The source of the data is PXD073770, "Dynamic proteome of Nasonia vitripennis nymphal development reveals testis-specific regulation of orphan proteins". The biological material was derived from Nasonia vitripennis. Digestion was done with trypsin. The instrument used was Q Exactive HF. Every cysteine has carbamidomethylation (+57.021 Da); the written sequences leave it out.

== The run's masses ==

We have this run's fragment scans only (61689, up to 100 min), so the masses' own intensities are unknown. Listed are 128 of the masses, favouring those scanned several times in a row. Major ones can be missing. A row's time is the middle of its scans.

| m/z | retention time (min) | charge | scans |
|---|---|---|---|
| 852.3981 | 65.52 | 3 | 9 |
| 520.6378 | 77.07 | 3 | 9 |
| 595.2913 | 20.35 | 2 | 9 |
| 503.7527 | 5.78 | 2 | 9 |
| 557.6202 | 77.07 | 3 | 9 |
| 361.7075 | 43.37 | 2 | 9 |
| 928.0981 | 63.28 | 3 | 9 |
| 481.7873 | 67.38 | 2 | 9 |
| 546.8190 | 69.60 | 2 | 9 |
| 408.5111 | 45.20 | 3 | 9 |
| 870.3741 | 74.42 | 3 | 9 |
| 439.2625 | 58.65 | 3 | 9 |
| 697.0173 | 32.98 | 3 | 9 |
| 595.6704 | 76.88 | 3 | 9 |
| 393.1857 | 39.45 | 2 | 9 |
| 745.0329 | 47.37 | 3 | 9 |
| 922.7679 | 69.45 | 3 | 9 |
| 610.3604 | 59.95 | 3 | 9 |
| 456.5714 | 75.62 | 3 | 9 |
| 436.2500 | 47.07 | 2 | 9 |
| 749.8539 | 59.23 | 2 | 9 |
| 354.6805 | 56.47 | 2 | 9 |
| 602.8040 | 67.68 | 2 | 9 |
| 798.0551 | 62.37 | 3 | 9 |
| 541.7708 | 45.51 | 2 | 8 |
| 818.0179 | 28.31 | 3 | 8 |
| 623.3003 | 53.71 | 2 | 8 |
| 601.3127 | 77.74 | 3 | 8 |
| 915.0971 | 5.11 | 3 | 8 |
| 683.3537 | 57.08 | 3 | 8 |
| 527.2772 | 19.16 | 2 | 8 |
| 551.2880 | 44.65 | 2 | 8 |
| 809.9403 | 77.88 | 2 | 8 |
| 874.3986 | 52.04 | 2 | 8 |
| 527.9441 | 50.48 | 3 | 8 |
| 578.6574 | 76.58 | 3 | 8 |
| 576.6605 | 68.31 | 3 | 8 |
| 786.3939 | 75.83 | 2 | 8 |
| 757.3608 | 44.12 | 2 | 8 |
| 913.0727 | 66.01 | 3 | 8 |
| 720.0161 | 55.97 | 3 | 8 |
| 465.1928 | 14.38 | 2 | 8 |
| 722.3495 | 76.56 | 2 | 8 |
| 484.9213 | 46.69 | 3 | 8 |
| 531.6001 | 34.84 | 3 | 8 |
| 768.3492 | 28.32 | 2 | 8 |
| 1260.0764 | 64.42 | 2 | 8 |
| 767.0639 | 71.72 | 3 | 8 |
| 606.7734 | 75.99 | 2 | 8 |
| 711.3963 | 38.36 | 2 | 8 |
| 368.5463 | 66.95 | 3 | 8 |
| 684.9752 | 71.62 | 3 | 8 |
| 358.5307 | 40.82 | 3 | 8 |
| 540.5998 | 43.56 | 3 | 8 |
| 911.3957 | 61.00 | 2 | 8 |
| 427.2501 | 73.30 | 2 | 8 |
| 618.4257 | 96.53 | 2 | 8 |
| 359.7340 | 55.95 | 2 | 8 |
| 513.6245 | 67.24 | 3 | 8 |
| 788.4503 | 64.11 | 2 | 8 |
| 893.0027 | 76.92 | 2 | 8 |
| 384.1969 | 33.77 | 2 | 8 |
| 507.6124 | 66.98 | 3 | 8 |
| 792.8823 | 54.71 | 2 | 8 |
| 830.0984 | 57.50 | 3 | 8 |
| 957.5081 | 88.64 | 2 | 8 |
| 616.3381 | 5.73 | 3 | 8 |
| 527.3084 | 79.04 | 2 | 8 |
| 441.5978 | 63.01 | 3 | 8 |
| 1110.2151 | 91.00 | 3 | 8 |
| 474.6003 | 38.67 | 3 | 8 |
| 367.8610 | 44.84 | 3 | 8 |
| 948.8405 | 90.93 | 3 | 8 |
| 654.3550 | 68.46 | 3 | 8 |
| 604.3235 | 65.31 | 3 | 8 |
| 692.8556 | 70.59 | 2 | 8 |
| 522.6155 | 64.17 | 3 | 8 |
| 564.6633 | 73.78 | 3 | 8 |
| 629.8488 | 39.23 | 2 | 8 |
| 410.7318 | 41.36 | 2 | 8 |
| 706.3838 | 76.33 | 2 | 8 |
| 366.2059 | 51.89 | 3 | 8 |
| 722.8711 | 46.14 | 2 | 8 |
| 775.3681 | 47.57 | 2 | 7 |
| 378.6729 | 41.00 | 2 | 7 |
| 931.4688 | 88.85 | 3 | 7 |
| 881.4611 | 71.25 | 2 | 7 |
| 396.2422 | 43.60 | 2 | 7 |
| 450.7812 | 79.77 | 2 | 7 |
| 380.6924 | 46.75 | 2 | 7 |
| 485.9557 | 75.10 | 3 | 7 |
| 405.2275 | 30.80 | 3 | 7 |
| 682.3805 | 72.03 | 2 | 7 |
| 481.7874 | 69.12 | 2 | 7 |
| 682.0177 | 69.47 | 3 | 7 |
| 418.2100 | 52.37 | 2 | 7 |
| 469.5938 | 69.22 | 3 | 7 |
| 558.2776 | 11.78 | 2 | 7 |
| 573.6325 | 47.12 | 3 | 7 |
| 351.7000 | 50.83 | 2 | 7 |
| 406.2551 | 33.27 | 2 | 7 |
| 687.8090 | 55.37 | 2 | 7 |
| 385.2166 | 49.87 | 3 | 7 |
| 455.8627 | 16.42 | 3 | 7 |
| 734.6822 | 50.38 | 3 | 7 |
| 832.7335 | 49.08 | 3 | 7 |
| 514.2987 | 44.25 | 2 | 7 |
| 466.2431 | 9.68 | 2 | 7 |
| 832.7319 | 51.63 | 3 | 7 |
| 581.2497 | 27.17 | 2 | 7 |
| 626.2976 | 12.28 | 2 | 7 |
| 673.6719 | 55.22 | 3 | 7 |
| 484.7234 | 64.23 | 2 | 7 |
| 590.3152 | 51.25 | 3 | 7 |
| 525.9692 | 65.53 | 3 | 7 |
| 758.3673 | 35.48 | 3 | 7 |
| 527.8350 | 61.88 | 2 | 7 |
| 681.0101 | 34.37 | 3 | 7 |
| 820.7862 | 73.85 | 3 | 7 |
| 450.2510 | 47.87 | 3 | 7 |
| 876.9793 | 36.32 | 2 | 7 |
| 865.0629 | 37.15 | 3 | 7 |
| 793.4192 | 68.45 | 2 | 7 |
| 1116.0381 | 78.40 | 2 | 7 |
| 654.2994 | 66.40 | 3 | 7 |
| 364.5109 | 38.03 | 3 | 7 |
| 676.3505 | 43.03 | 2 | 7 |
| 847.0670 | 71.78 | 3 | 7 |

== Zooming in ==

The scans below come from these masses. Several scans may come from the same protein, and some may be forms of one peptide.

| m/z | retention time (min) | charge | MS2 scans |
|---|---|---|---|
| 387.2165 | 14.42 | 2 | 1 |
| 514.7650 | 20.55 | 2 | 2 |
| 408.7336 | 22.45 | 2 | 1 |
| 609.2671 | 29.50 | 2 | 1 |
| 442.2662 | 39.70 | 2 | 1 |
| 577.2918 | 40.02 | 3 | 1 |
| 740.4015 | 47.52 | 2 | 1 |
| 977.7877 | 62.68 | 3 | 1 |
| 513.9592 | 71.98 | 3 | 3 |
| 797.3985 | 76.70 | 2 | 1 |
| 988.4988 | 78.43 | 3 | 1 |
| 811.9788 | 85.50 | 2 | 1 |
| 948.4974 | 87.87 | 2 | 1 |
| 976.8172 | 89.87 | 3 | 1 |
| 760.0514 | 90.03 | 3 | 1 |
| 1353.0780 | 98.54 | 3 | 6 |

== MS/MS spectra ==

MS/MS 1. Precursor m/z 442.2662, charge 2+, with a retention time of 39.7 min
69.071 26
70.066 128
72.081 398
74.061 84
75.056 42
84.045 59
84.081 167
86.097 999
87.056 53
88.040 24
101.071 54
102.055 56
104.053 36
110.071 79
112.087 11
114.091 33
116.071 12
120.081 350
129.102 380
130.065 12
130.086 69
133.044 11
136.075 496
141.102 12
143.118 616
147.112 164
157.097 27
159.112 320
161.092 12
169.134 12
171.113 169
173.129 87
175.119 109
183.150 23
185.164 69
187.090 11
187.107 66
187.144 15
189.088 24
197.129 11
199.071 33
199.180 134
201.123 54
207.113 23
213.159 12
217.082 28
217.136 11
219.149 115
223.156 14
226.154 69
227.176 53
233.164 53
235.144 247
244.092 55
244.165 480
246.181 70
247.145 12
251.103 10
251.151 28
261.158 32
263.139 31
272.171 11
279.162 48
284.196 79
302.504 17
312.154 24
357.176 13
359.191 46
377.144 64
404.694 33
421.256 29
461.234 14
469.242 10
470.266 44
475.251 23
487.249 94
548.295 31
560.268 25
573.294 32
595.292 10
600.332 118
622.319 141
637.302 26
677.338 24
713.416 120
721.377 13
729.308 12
Possible identities:
1) GILIQDPK | high
Protein: Fatty acid synthase (A0A7M7H896)
Peaks accounted for: {"70.066": "Imm-P", "84.045": "Imm-Q-NH3", "84.081": "Imm-K-NH3", "86.097": "Imm-L/I", "88.040": "Imm-D", "101.071": "Imm-Q", "129.102": "y1-H2O", "130.086": "y1-NH3", "143.118": "a2", "147.112": "y1", "171.113": "b2", "226.154": "y2-H2O", "244.165": "y2", "284.196": "b3", "357.176": "internal-IQD", "359.191": "y3", "469.242": "y4-H2O", "487.249": "y4", "600.332": "y5", "713.416": "y6"}

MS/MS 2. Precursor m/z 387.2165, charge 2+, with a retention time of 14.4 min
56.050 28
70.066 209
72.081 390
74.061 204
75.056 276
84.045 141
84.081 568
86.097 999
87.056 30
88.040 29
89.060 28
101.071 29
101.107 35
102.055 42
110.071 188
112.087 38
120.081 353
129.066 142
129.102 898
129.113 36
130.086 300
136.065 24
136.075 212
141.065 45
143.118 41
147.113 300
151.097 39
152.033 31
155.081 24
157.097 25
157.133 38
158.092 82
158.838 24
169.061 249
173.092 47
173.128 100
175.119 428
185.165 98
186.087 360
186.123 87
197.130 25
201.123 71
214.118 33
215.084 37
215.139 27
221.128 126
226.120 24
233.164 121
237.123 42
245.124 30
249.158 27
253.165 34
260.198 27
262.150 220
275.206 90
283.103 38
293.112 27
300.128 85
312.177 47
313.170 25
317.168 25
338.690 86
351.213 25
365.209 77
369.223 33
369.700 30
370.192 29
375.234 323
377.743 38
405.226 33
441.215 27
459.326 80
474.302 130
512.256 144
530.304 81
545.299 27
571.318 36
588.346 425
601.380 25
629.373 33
Possible identities:
1) GQNVISR | high
Protein: Tyrosinase copper-binding domain-containing protein (A0A7M6UVA7)
Peaks accounted for: {"72.081": "Imm-V", "84.045": "Imm-Q-NH3", "86.097": "Imm-L/I", "87.056": "Imm-N", "101.071": "Imm-Q", "112.087": "Imm-R-NH3", "129.113": "Imm-R", "158.092": "a2", "169.061": "b2-NH3", "175.119": "y1", "186.087": "b2", "245.124": "y2-NH3", "262.150": "y2", "283.103": "b3-NH3", "300.128": "b3", "375.234": "y3", "474.302": "y4", "571.318": "y5-NH3", "588.346": "y5"}

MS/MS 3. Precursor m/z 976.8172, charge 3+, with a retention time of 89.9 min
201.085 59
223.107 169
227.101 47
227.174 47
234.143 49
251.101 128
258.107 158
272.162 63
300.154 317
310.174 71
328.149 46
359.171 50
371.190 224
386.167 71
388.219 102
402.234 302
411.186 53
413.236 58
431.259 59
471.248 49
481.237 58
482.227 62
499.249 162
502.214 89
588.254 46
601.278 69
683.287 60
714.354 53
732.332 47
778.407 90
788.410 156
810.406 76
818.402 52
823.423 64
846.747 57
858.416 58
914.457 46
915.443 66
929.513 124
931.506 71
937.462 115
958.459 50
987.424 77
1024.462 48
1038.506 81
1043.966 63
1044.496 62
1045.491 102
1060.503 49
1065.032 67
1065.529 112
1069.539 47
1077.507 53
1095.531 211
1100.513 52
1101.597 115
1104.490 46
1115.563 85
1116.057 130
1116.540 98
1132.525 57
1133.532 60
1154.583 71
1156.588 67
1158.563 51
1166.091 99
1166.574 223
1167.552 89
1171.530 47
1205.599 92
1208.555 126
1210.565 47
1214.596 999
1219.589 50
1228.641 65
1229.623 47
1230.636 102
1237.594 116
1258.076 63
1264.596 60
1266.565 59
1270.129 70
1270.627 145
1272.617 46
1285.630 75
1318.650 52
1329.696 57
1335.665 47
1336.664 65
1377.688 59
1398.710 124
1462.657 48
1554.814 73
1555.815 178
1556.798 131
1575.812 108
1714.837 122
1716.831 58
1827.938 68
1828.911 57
Possible identities:
1) LGEAQPTTSDVICGVIESFVRVEEYK with an M+2 precursor | high
Protein: Cullin-2 (100114184, A0A7M7Q3V9)
Peaks accounted for: {"258.107": "internal-GEA", "272.162": "a3", "300.154": "b3", "310.174": "y2", "371.190": "b4", "386.167": "internal-GEAQ", "481.237": "b5-H2O", "482.227": "b5-NH3", "499.249": "b5", "502.214": "internal-PTTSD", "601.278": "internal-PTTSDV", "823.423": "y6", "914.457": "y15^2", "1065.032": "y18^2", "1065.529": "y18^2 isotope", "1115.563": "y19^2", "1116.057": "y19^2 isotope", "1156.588": "y9", "1166.091": "y20^2", "1205.599": "y21-H2O^2", "1214.596": "y21^2", "1270.129": "y22-NH3^2", "1270.627": "y22-NH3^2 isotope", "1285.630": "y10", "1398.710": "y11", "1554.814": "y13", "1555.815": "y13 isotope", "1714.837": "y14", "1827.938": "y15"}

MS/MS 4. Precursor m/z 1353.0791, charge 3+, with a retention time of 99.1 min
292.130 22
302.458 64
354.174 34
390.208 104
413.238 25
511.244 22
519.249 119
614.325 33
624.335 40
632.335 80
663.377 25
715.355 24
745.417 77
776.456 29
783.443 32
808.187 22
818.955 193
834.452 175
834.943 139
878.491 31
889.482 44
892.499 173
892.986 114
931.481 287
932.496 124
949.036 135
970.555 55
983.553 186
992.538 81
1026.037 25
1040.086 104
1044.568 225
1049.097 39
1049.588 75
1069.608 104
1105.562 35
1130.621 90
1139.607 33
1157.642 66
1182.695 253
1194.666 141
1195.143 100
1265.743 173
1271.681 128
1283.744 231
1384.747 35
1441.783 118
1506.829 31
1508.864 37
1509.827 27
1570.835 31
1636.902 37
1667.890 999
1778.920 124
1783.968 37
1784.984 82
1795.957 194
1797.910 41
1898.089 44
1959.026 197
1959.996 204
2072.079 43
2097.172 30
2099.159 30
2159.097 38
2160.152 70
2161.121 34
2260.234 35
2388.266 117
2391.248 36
Possible identities: no confident match
A peptide near this m/z would explain some peaks: ILDAIHLGHVITPQGAFLSLYQPEGLNILGELIEGTGR (3+, m/z 1352.41): y4 390.208, b4 413.238, y5 519.249, y6 632.335, y7 745.417, y9 931.481, y10 1044.568, b10 1069.608, b11 1182.695, b12 1283.744, b14 1508.864, y15 1570.835, y16 1667.890, y17 1795.957, y18 1959.026, b20 2097.172, b21 2260.234

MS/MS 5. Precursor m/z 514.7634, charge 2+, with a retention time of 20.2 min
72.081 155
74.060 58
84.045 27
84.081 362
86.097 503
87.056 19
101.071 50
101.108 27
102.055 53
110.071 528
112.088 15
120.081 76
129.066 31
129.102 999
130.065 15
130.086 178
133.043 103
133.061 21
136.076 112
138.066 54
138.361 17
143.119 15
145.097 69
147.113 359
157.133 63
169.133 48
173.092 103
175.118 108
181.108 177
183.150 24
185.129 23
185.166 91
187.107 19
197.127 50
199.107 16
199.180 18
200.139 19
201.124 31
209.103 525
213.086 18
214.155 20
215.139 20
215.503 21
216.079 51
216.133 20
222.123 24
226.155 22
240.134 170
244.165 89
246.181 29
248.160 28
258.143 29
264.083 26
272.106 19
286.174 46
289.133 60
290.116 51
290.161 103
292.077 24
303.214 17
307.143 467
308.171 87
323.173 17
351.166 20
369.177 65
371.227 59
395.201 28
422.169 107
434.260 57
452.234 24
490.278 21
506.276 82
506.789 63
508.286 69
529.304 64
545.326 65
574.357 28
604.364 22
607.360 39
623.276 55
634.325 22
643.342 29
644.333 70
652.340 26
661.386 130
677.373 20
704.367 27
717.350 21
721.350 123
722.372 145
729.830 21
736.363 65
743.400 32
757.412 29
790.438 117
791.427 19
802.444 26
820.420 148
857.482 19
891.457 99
Possible identities:
1) HAVSLVDCK | high
Protein: Cullin-2 (100114184, A0A7M7Q3V9)
Peaks accounted for: {"72.081": "Imm-V", "84.081": "Imm-K-NH3", "86.097": "Imm-L/I", "101.108": "Imm-K", "110.071": "Imm-H", "129.102": "y1-H2O", "130.086": "y1-NH3", "133.043": "Imm-C(cam)", "147.113": "y1", "181.108": "a2", "187.107": "internal-VS", "201.124": "internal-SL", "209.103": "b2", "240.134": "internal-AVS-H2O", "258.143": "internal-AVS", "289.133": "y2-H2O", "290.116": "y2-NH3", "290.161": "b3-H2O", "307.143": "y2", "308.171": "b3", "371.227": "internal-AVSL", "395.201": "b4", "422.169": "y3", "490.278": "b5-H2O", "508.286": "b5", "607.360": "b6", "634.325": "y5", "704.367": "b7-H2O", "721.350": "y6", "722.372": "b7", "820.420": "y7", "891.457": "y8"}

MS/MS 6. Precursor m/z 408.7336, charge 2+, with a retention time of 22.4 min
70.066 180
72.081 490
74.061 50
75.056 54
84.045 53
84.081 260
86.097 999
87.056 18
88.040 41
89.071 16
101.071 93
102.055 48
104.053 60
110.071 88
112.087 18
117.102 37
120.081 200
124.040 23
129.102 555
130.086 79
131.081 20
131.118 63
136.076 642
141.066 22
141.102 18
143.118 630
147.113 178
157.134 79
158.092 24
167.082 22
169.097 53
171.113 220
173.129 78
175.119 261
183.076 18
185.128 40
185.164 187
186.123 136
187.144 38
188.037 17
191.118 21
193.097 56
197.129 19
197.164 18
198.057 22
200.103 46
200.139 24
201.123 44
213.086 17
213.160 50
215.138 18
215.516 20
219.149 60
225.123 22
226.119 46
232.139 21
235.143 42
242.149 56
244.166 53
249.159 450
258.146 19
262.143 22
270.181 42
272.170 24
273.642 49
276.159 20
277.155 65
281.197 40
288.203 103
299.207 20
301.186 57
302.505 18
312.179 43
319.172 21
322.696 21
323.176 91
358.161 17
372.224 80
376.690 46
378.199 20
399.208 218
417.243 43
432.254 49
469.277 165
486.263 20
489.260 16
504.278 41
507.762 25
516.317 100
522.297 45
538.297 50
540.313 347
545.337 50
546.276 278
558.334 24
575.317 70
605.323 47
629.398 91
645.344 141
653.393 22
Possible identities:
1) YIAPAGPK | high
Protein: Fatty acid synthase (A0A7M7H896)
Peaks accounted for: {"70.066": "Imm-P", "84.081": "Imm-K-NH3", "86.097": "Imm-L/I", "129.102": "y1-H2O", "130.086": "y1-NH3", "136.076": "Imm-Y", "147.113": "y1", "226.119": "internal-PAG", "235.143": "y5^2", "244.166": "y2", "249.159": "a2", "262.143": "y6-NH3^2", "277.155": "b2", "301.186": "y3", "372.224": "y4", "469.277": "y5", "540.313": "y6", "653.393": "y7"}
Looks chimeric with: GIVFSHR (2+, m/z 408.23): b2 171.113, y1 175.119, b3 270.181, y2 312.179, y3 399.208, b5 504.278, y4 546.276, y5 645.344

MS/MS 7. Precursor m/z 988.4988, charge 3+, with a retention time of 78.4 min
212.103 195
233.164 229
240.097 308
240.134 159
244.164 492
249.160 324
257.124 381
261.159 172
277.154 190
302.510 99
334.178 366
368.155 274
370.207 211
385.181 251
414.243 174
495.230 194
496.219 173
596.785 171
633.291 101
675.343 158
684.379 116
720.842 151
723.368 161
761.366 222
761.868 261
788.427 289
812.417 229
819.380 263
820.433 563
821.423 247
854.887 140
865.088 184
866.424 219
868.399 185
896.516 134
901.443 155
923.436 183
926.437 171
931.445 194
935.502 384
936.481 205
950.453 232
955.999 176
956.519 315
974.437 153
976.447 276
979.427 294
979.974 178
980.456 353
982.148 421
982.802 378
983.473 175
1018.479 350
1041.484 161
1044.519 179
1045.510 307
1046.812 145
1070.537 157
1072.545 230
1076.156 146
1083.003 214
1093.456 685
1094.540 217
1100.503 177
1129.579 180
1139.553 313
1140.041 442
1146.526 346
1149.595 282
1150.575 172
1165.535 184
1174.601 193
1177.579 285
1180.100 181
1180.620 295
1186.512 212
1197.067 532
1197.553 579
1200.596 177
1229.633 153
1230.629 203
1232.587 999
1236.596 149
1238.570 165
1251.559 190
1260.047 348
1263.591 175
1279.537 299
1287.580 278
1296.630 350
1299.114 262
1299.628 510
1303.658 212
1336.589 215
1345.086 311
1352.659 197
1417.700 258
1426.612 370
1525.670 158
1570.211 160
Possible identities: no confident match

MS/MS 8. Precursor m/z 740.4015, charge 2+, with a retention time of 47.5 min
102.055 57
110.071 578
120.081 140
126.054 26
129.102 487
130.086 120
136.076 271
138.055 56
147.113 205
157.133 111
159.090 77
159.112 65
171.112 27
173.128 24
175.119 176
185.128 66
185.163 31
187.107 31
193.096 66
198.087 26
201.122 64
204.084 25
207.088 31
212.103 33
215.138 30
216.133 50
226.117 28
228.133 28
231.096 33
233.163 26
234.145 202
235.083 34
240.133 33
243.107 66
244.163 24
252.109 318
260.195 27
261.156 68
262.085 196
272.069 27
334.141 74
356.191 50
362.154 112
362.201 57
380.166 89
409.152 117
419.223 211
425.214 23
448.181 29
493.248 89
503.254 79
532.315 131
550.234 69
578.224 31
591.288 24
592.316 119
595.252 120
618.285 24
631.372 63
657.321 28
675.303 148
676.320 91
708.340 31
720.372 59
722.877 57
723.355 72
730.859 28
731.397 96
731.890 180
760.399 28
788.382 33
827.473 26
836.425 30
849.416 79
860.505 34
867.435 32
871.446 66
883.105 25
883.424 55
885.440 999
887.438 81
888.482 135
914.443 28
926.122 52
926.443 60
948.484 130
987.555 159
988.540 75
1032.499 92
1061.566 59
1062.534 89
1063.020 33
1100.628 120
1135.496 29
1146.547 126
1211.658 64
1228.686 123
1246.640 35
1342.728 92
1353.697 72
Possible identities:
1) HNQLVQEVLGQSK | high
Protein: Cullin-2 (100114184, A0A7M7Q3V9)
Peaks accounted for: {"102.055": "Imm-E", "110.071": "Imm-H", "129.102": "y1-H2O", "130.086": "y1-NH3", "147.113": "y1", "171.112": "internal-LG", "216.133": "y2-H2O", "228.133": "internal-VQ", "234.145": "y2", "235.083": "b2-NH3", "243.107": "internal-NQ", "252.109": "b2", "356.191": "internal-NQL", "362.154": "b3-H2O", "362.201": "y3", "380.166": "b3", "419.223": "y4", "425.214": "b7^2", "493.248": "b4", "532.315": "y5", "592.316": "b5", "631.372": "y6", "720.372": "b6", "731.397": "p-H2O^2", "731.890": "p-NH3^2", "849.416": "b7", "871.446": "y8-NH3", "888.482": "y8", "948.484": "b8", "987.555": "y9", "1061.566": "b9", "1100.628": "y10", "1211.658": "y11-NH3", "1228.686": "y11", "1246.640": "b11", "1342.728": "y12"}

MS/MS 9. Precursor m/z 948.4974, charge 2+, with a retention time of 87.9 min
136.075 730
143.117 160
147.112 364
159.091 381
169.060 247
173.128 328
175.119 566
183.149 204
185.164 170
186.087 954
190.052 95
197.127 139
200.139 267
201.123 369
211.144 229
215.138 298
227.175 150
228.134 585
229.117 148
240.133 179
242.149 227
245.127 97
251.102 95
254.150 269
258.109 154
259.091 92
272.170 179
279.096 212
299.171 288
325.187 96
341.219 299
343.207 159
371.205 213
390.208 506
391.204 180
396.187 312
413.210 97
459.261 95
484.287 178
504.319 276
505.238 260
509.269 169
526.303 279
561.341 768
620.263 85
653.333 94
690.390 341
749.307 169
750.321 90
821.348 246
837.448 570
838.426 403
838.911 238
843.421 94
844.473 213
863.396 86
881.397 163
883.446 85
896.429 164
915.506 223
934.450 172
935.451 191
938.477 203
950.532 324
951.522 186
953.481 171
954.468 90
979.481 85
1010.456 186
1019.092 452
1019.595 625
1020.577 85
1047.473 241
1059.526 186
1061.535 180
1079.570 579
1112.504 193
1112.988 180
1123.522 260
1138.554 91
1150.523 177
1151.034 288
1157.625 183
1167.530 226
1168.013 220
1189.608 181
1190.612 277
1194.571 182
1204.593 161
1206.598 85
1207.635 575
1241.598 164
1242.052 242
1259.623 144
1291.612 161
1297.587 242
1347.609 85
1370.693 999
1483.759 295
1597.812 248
Possible identities:
1) GQLNLYQEIFEGPFLK | high
Protein: Cullin-2 (100114184, A0A7M7Q3V9)
Peaks accounted for: {"136.075": "Imm-Y", "147.112": "y1", "169.060": "b2-NH3", "186.087": "b2", "299.171": "b3", "341.219": "internal-LNL", "396.187": "b4-NH3", "413.210": "b4", "504.319": "y4", "509.269": "b5-NH3", "526.303": "b5", "561.341": "y5", "690.390": "y6", "837.448": "y7", "950.532": "y8", "1079.570": "y9", "1189.608": "b10-NH3", "1190.612": "y10-NH3", "1206.598": "b10", "1207.635": "y10", "1370.693": "y11", "1483.759": "y12", "1597.812": "y13"}

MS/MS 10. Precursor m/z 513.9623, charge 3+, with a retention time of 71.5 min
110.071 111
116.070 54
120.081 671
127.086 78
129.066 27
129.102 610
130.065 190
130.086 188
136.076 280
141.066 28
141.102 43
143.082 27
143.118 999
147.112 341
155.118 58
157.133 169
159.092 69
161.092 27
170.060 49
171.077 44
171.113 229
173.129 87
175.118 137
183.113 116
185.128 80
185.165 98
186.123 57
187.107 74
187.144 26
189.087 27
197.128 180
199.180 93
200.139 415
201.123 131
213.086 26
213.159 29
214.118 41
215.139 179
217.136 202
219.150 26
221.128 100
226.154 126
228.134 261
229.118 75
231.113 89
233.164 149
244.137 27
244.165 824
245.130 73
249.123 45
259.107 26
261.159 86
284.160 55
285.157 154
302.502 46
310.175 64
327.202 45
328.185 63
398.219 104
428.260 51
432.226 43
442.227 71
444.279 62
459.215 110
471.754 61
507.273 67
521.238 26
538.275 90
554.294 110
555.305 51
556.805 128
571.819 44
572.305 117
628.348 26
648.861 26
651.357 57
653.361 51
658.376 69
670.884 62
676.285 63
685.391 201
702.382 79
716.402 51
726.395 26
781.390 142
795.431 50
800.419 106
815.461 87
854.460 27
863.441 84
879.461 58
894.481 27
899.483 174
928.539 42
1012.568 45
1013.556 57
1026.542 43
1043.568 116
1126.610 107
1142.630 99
Possible identities:
1) GINIVDIITNKDPK | high
Protein: Fatty acid synthase (A0A7M7H896)
Peaks accounted for: {"129.102": "y1-H2O", "130.086": "y1-NH3", "143.118": "a2", "147.112": "y1", "171.113": "b2", "226.154": "y2-H2O", "244.165": "y2", "285.157": "b3", "327.202": "internal-NIV", "328.185": "internal-IVD", "442.227": "internal-NIVD", "571.819": "y10^2", "648.861": "b12^2", "685.391": "y12^2", "702.382": "y6", "815.461": "y7", "928.539": "y8", "1026.542": "y9-NH3", "1043.568": "y9", "1142.630": "y10"}

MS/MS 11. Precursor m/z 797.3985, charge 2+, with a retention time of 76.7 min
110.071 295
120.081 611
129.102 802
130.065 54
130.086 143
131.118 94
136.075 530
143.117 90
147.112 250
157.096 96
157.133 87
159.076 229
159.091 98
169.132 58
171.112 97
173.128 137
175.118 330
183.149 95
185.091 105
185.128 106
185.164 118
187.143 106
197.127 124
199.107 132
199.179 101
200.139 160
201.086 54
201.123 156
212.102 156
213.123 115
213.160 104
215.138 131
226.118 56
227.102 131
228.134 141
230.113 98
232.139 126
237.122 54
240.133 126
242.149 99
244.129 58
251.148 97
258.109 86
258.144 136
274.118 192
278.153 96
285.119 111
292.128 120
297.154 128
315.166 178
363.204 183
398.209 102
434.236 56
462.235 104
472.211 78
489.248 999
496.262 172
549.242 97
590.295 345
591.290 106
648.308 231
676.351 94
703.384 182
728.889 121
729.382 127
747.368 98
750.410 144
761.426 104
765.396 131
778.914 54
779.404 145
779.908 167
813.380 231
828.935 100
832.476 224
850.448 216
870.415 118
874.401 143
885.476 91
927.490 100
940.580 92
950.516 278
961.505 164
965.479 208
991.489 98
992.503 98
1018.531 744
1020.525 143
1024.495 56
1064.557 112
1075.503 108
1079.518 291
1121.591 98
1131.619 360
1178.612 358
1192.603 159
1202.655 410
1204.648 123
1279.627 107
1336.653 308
Possible identities:
1) TGVGSLNDFLTPNMK | high
Protein: Tyrosinase copper-binding domain-containing protein (A0A7M6UVA7)
Peaks accounted for: {"120.081": "Imm-F", "129.102": "y1-H2O", "130.086": "y1-NH3", "147.112": "y1", "159.076": "b2", "226.118": "internal-VGS-H2O", "240.133": "b3-H2O", "244.129": "internal-VGS", "258.144": "b3", "278.153": "y2", "297.154": "b4-H2O", "315.166": "b4", "489.248": "y4", "590.295": "y5", "703.384": "y6", "850.448": "y7", "874.401": "b9-NH3", "965.479": "y8", "1079.518": "y9", "1192.603": "y10", "1279.627": "y11", "1336.653": "y12"}

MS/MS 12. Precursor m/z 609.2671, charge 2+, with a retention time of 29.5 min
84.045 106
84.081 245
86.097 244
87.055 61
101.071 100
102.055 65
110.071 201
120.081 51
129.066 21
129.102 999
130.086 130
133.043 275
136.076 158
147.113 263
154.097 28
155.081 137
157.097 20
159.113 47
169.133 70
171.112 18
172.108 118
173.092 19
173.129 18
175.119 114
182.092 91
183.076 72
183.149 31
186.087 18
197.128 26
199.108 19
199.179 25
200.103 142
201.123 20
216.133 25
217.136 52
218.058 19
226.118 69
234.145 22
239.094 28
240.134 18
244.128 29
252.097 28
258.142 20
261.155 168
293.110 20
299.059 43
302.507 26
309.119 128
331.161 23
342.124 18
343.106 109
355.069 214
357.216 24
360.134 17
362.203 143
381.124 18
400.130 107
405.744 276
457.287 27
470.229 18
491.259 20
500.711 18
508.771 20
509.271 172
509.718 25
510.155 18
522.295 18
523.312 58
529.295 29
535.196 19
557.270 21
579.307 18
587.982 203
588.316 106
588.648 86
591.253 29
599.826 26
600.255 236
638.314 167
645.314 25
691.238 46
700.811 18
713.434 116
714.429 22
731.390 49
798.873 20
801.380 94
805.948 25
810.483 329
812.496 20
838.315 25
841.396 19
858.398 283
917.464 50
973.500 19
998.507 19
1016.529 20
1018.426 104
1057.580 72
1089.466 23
Possible identities:
1) QACGYEFTNK | high
Protein: Cullin-2 (100114184, A0A7M7Q3V9)
Peaks accounted for: {"84.045": "Imm-E-H2O", "84.081": "Imm-K-NH3", "87.055": "Imm-N", "101.071": "a1", "102.055": "Imm-E", "120.081": "Imm-F", "129.102": "y1-H2O", "130.086": "y1-NH3", "133.043": "Imm-C(cam)", "136.076": "Imm-Y", "147.113": "y1", "172.108": "a2", "182.092": "b2-H2O", "183.076": "b2-NH3", "200.103": "b2", "244.128": "y2-NH3", "261.155": "y2", "342.124": "b3-H2O", "343.106": "b3-NH3", "360.134": "b3", "362.203": "y3", "381.124": "internal-CGY", "400.130": "b4-NH3", "491.259": "y4-H2O", "500.711": "y8-H2O^2", "509.271": "y4", "509.718": "y8^2", "600.255": "p-H2O^2", "638.314": "y5", "801.380": "y6", "838.315": "b7-H2O", "858.398": "y7", "1018.426": "y8", "1089.466": "y9"}

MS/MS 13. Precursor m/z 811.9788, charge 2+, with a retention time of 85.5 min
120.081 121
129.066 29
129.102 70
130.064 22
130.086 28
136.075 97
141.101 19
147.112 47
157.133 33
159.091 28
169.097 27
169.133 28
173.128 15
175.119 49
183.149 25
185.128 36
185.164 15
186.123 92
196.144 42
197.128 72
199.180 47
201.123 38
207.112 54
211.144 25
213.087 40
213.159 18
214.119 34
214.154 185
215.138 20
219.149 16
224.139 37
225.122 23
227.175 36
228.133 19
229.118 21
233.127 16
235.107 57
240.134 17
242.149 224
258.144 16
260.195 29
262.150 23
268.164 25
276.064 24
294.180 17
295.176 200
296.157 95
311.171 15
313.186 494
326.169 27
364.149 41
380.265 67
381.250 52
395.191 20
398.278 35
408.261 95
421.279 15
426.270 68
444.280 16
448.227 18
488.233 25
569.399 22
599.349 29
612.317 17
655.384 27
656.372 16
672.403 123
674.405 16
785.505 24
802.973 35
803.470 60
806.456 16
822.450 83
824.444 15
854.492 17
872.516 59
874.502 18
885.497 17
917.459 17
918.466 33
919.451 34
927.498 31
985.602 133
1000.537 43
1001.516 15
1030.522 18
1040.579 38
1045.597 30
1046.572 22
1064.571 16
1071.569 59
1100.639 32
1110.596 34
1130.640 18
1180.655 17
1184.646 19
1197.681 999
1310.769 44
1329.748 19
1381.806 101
Possible identities:
1) QIAIPDLSLPLSLSR | high
Protein: Tyrosinase copper-binding domain-containing protein (A0A7M6UVA7)
Peaks accounted for: {"157.133": "internal-IA-CO", "173.128": "internal-LS-CO", "175.119": "y1", "183.149": "internal-IP-CO", "185.128": "internal-IA", "201.123": "internal-LS", "211.144": "internal-IP", "213.087": "internal-PD", "214.154": "a2", "224.139": "b2-H2O", "225.122": "b2-NH3", "229.118": "internal-DL", "242.149": "b2", "262.150": "y2", "295.176": "b3-H2O", "296.157": "b3-NH3", "313.186": "b3", "326.169": "internal-IPD", "398.278": "a4", "408.261": "b4-H2O", "426.270": "b4", "599.349": "y11^2", "672.403": "y6", "802.973": "p-H2O^2", "803.470": "p-NH3^2", "872.516": "y8", "985.602": "y9", "1100.639": "y10", "1180.655": "y11-NH3", "1197.681": "y11", "1310.769": "y12", "1381.806": "y13"}

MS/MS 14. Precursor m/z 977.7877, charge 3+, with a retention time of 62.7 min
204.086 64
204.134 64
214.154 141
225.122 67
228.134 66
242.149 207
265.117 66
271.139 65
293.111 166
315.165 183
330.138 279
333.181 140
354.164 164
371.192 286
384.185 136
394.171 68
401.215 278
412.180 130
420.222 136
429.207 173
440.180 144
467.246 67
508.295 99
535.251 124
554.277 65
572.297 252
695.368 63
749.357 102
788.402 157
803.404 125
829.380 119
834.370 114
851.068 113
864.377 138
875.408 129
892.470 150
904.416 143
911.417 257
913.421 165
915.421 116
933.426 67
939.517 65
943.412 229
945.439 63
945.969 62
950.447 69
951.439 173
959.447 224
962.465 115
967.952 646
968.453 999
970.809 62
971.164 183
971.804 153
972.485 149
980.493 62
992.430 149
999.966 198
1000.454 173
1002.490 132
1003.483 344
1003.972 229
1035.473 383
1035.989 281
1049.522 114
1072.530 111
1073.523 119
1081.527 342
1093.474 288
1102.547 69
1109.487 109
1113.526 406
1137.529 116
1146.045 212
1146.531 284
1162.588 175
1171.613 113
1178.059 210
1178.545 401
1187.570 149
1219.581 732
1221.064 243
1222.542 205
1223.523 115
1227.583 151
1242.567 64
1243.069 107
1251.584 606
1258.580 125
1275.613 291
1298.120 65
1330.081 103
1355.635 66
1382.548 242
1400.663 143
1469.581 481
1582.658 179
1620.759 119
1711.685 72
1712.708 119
Possible identities:
1) SMCPPDIEVACHNAADSATISGPAESLK with an M+3 precursor | low
2) M(+15.99)EAIAAEQHMASNKDPREMTEQELR | very low
Protein: Fatty acid synthase (A0A7M7H896), if the peptide is right
Peaks accounted for, taking the likeliest candidate: {"572.297": "y12-NH3^2", "788.402": "y8", "950.447": "y19^2", "999.966": "y20^2", "1178.545": "y23^2", "1275.613": "y25^2", "1355.635": "y26^2", "1400.663": "y15-NH3", "1582.658": "b14"}

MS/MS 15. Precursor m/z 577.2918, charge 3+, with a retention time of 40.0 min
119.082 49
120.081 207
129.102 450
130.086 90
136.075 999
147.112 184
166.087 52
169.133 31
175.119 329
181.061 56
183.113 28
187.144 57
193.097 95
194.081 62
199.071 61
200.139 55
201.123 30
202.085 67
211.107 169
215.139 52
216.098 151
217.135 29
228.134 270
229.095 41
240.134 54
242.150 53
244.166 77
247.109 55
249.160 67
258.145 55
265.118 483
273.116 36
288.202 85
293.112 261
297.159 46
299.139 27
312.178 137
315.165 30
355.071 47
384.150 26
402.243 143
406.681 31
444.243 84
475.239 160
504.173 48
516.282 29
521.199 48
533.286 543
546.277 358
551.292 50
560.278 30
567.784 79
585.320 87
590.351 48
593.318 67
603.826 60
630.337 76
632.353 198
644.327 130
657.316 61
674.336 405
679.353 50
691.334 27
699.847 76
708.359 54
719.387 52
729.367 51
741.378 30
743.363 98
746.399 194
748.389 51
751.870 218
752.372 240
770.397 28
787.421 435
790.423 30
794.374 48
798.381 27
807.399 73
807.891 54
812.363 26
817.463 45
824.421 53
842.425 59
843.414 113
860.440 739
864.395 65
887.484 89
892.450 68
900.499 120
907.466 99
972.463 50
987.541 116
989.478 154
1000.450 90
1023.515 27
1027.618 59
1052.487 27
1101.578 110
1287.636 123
Possible identities:
1) VQSQGENSLLQAYHR | high
Protein: Cullin-2 (100114184, A0A7M7Q3V9)
Peaks accounted for: {"136.075": "Imm-Y", "175.119": "y1", "200.139": "a2", "211.107": "b2-NH3", "228.134": "b2", "297.159": "b3-H2O", "312.178": "y2", "315.165": "b3", "475.239": "y3", "546.277": "y4", "551.292": "y9^2", "644.327": "y11^2", "657.316": "y5-NH3", "674.336": "y5", "699.847": "y12-NH3^2", "708.359": "y12^2", "743.363": "y13-NH3^2", "751.870": "y13^2", "752.372": "y13^2 isotope", "770.397": "y6-NH3", "787.421": "y6", "900.499": "y7", "987.541": "y8", "1101.578": "y9", "1287.636": "y11"}
Looks chimeric with: KVDEIQEPAESTLAAK (3+, m/z 576.97): y1 147.112, b5 585.320, y6 590.351, y7 719.387, b7 842.425, y9 887.484

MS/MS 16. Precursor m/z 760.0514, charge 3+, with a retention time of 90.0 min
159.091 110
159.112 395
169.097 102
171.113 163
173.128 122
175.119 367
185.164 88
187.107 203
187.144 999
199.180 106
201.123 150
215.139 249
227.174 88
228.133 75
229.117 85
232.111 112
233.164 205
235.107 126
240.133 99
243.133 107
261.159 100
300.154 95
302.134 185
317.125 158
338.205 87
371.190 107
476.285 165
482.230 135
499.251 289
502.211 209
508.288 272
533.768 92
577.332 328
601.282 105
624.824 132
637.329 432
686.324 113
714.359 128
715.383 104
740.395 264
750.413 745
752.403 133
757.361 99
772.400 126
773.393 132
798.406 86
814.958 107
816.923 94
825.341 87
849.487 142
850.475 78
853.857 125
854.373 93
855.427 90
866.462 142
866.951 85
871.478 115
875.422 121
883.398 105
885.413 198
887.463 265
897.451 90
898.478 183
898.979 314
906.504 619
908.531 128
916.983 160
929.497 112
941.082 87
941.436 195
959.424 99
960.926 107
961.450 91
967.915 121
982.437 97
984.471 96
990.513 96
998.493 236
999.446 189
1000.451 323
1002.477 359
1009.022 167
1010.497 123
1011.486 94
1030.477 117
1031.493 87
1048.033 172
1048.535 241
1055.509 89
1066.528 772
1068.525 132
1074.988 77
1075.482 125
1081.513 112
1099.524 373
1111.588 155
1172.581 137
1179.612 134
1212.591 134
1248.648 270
Possible identities:
1) LGEAQPTTSDVICGVIESFVR | high
Protein: Cullin-2 (100114184, A0A7M7Q3V9)
Peaks accounted for: {"171.113": "b2", "175.119": "y1", "300.154": "b3", "302.134": "internal-SDV", "317.125": "internal-CGV", "371.190": "b4", "482.230": "b5-NH3", "499.251": "b5", "502.211": "internal-PTTSD", "508.288": "y4", "533.768": "y9^2", "601.282": "internal-PTTSDV", "637.329": "y5", "750.413": "y6", "798.406": "b8", "849.487": "y7", "906.504": "y8", "982.437": "b10-H2O", "1000.451": "b10", "1048.535": "y9-H2O", "1066.528": "y9", "1081.513": "b11-H2O", "1099.524": "b11", "1179.612": "y10", "1212.591": "b12"}

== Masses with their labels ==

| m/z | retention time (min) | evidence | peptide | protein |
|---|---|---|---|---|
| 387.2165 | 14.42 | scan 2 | GQNVISR | Tyrosinase copper-binding domain-containing protein (A0A7M6UVA7) |
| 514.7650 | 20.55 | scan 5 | HAVSLVDCK | Cullin-2 (A0A7M7Q3V9) |
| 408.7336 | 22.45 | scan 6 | YIAPAGPK | Fatty acid synthase (A0A7M7H896) |
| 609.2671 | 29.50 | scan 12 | QACGYEFTNK | Cullin-2 (A0A7M7Q3V9) |
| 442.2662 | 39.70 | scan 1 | GILIQDPK | Fatty acid synthase (A0A7M7H896) |
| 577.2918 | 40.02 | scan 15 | VQSQGENSLLQAYHR | Cullin-2 (A0A7M7Q3V9) |
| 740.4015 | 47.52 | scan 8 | HNQLVQEVLGQSK | Cullin-2 (A0A7M7Q3V9) |
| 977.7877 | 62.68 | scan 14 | SMCPPDIEVACHNAADSATISGPAESLK with an M+3 precursor (only a guess) | Fatty acid synthase (A0A7M7H896), if the peptide is right |
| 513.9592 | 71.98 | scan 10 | GINIVDIITNKDPK | Fatty acid synthase (A0A7M7H896) |
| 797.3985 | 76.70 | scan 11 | TGVGSLNDFLTPNMK | Tyrosinase copper-binding domain-containing protein (A0A7M6UVA7) |
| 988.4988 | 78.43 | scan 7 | unlabelled | - |
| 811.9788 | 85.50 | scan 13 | QIAIPDLSLPLSLSR | Tyrosinase copper-binding domain-containing protein (A0A7M6UVA7) |
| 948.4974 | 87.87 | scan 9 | GQLNLYQEIFEGPFLK | Cullin-2 (A0A7M7Q3V9) |
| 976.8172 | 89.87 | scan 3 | LGEAQPTTSDVICGVIESFVRVEEYK with an M+2 precursor | Cullin-2 (A0A7M7Q3V9) |
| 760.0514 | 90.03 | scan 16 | LGEAQPTTSDVICGVIESFVR | Cullin-2 (A0A7M7Q3V9) |
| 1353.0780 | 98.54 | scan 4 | unlabelled | - |

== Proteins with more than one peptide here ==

- Scans 1, 6 and 10: 3 peptides of Fatty acid synthase (A0A7M7H896). These scans cover residues 557-570, 712-719 and 1381-1388 of its 2415 residues. Scan 14 may belong here too.
- Scans 2, 11 and 13: 3 peptides of Tyrosinase copper-binding domain-containing protein (A0A7M6UVA7). These scans cover residues 61-75, 536-542 and 651-665 of its 691 residues.
- Scans 3, 5, 8, 9, 12, 15 and 16: 7 peptides of Cullin-2 (100114184, A0A7M7Q3V9). These scans cover residues 76-90, 175-200, 203-218, 469-478, 621-629 and 703-715 of its 752 residues.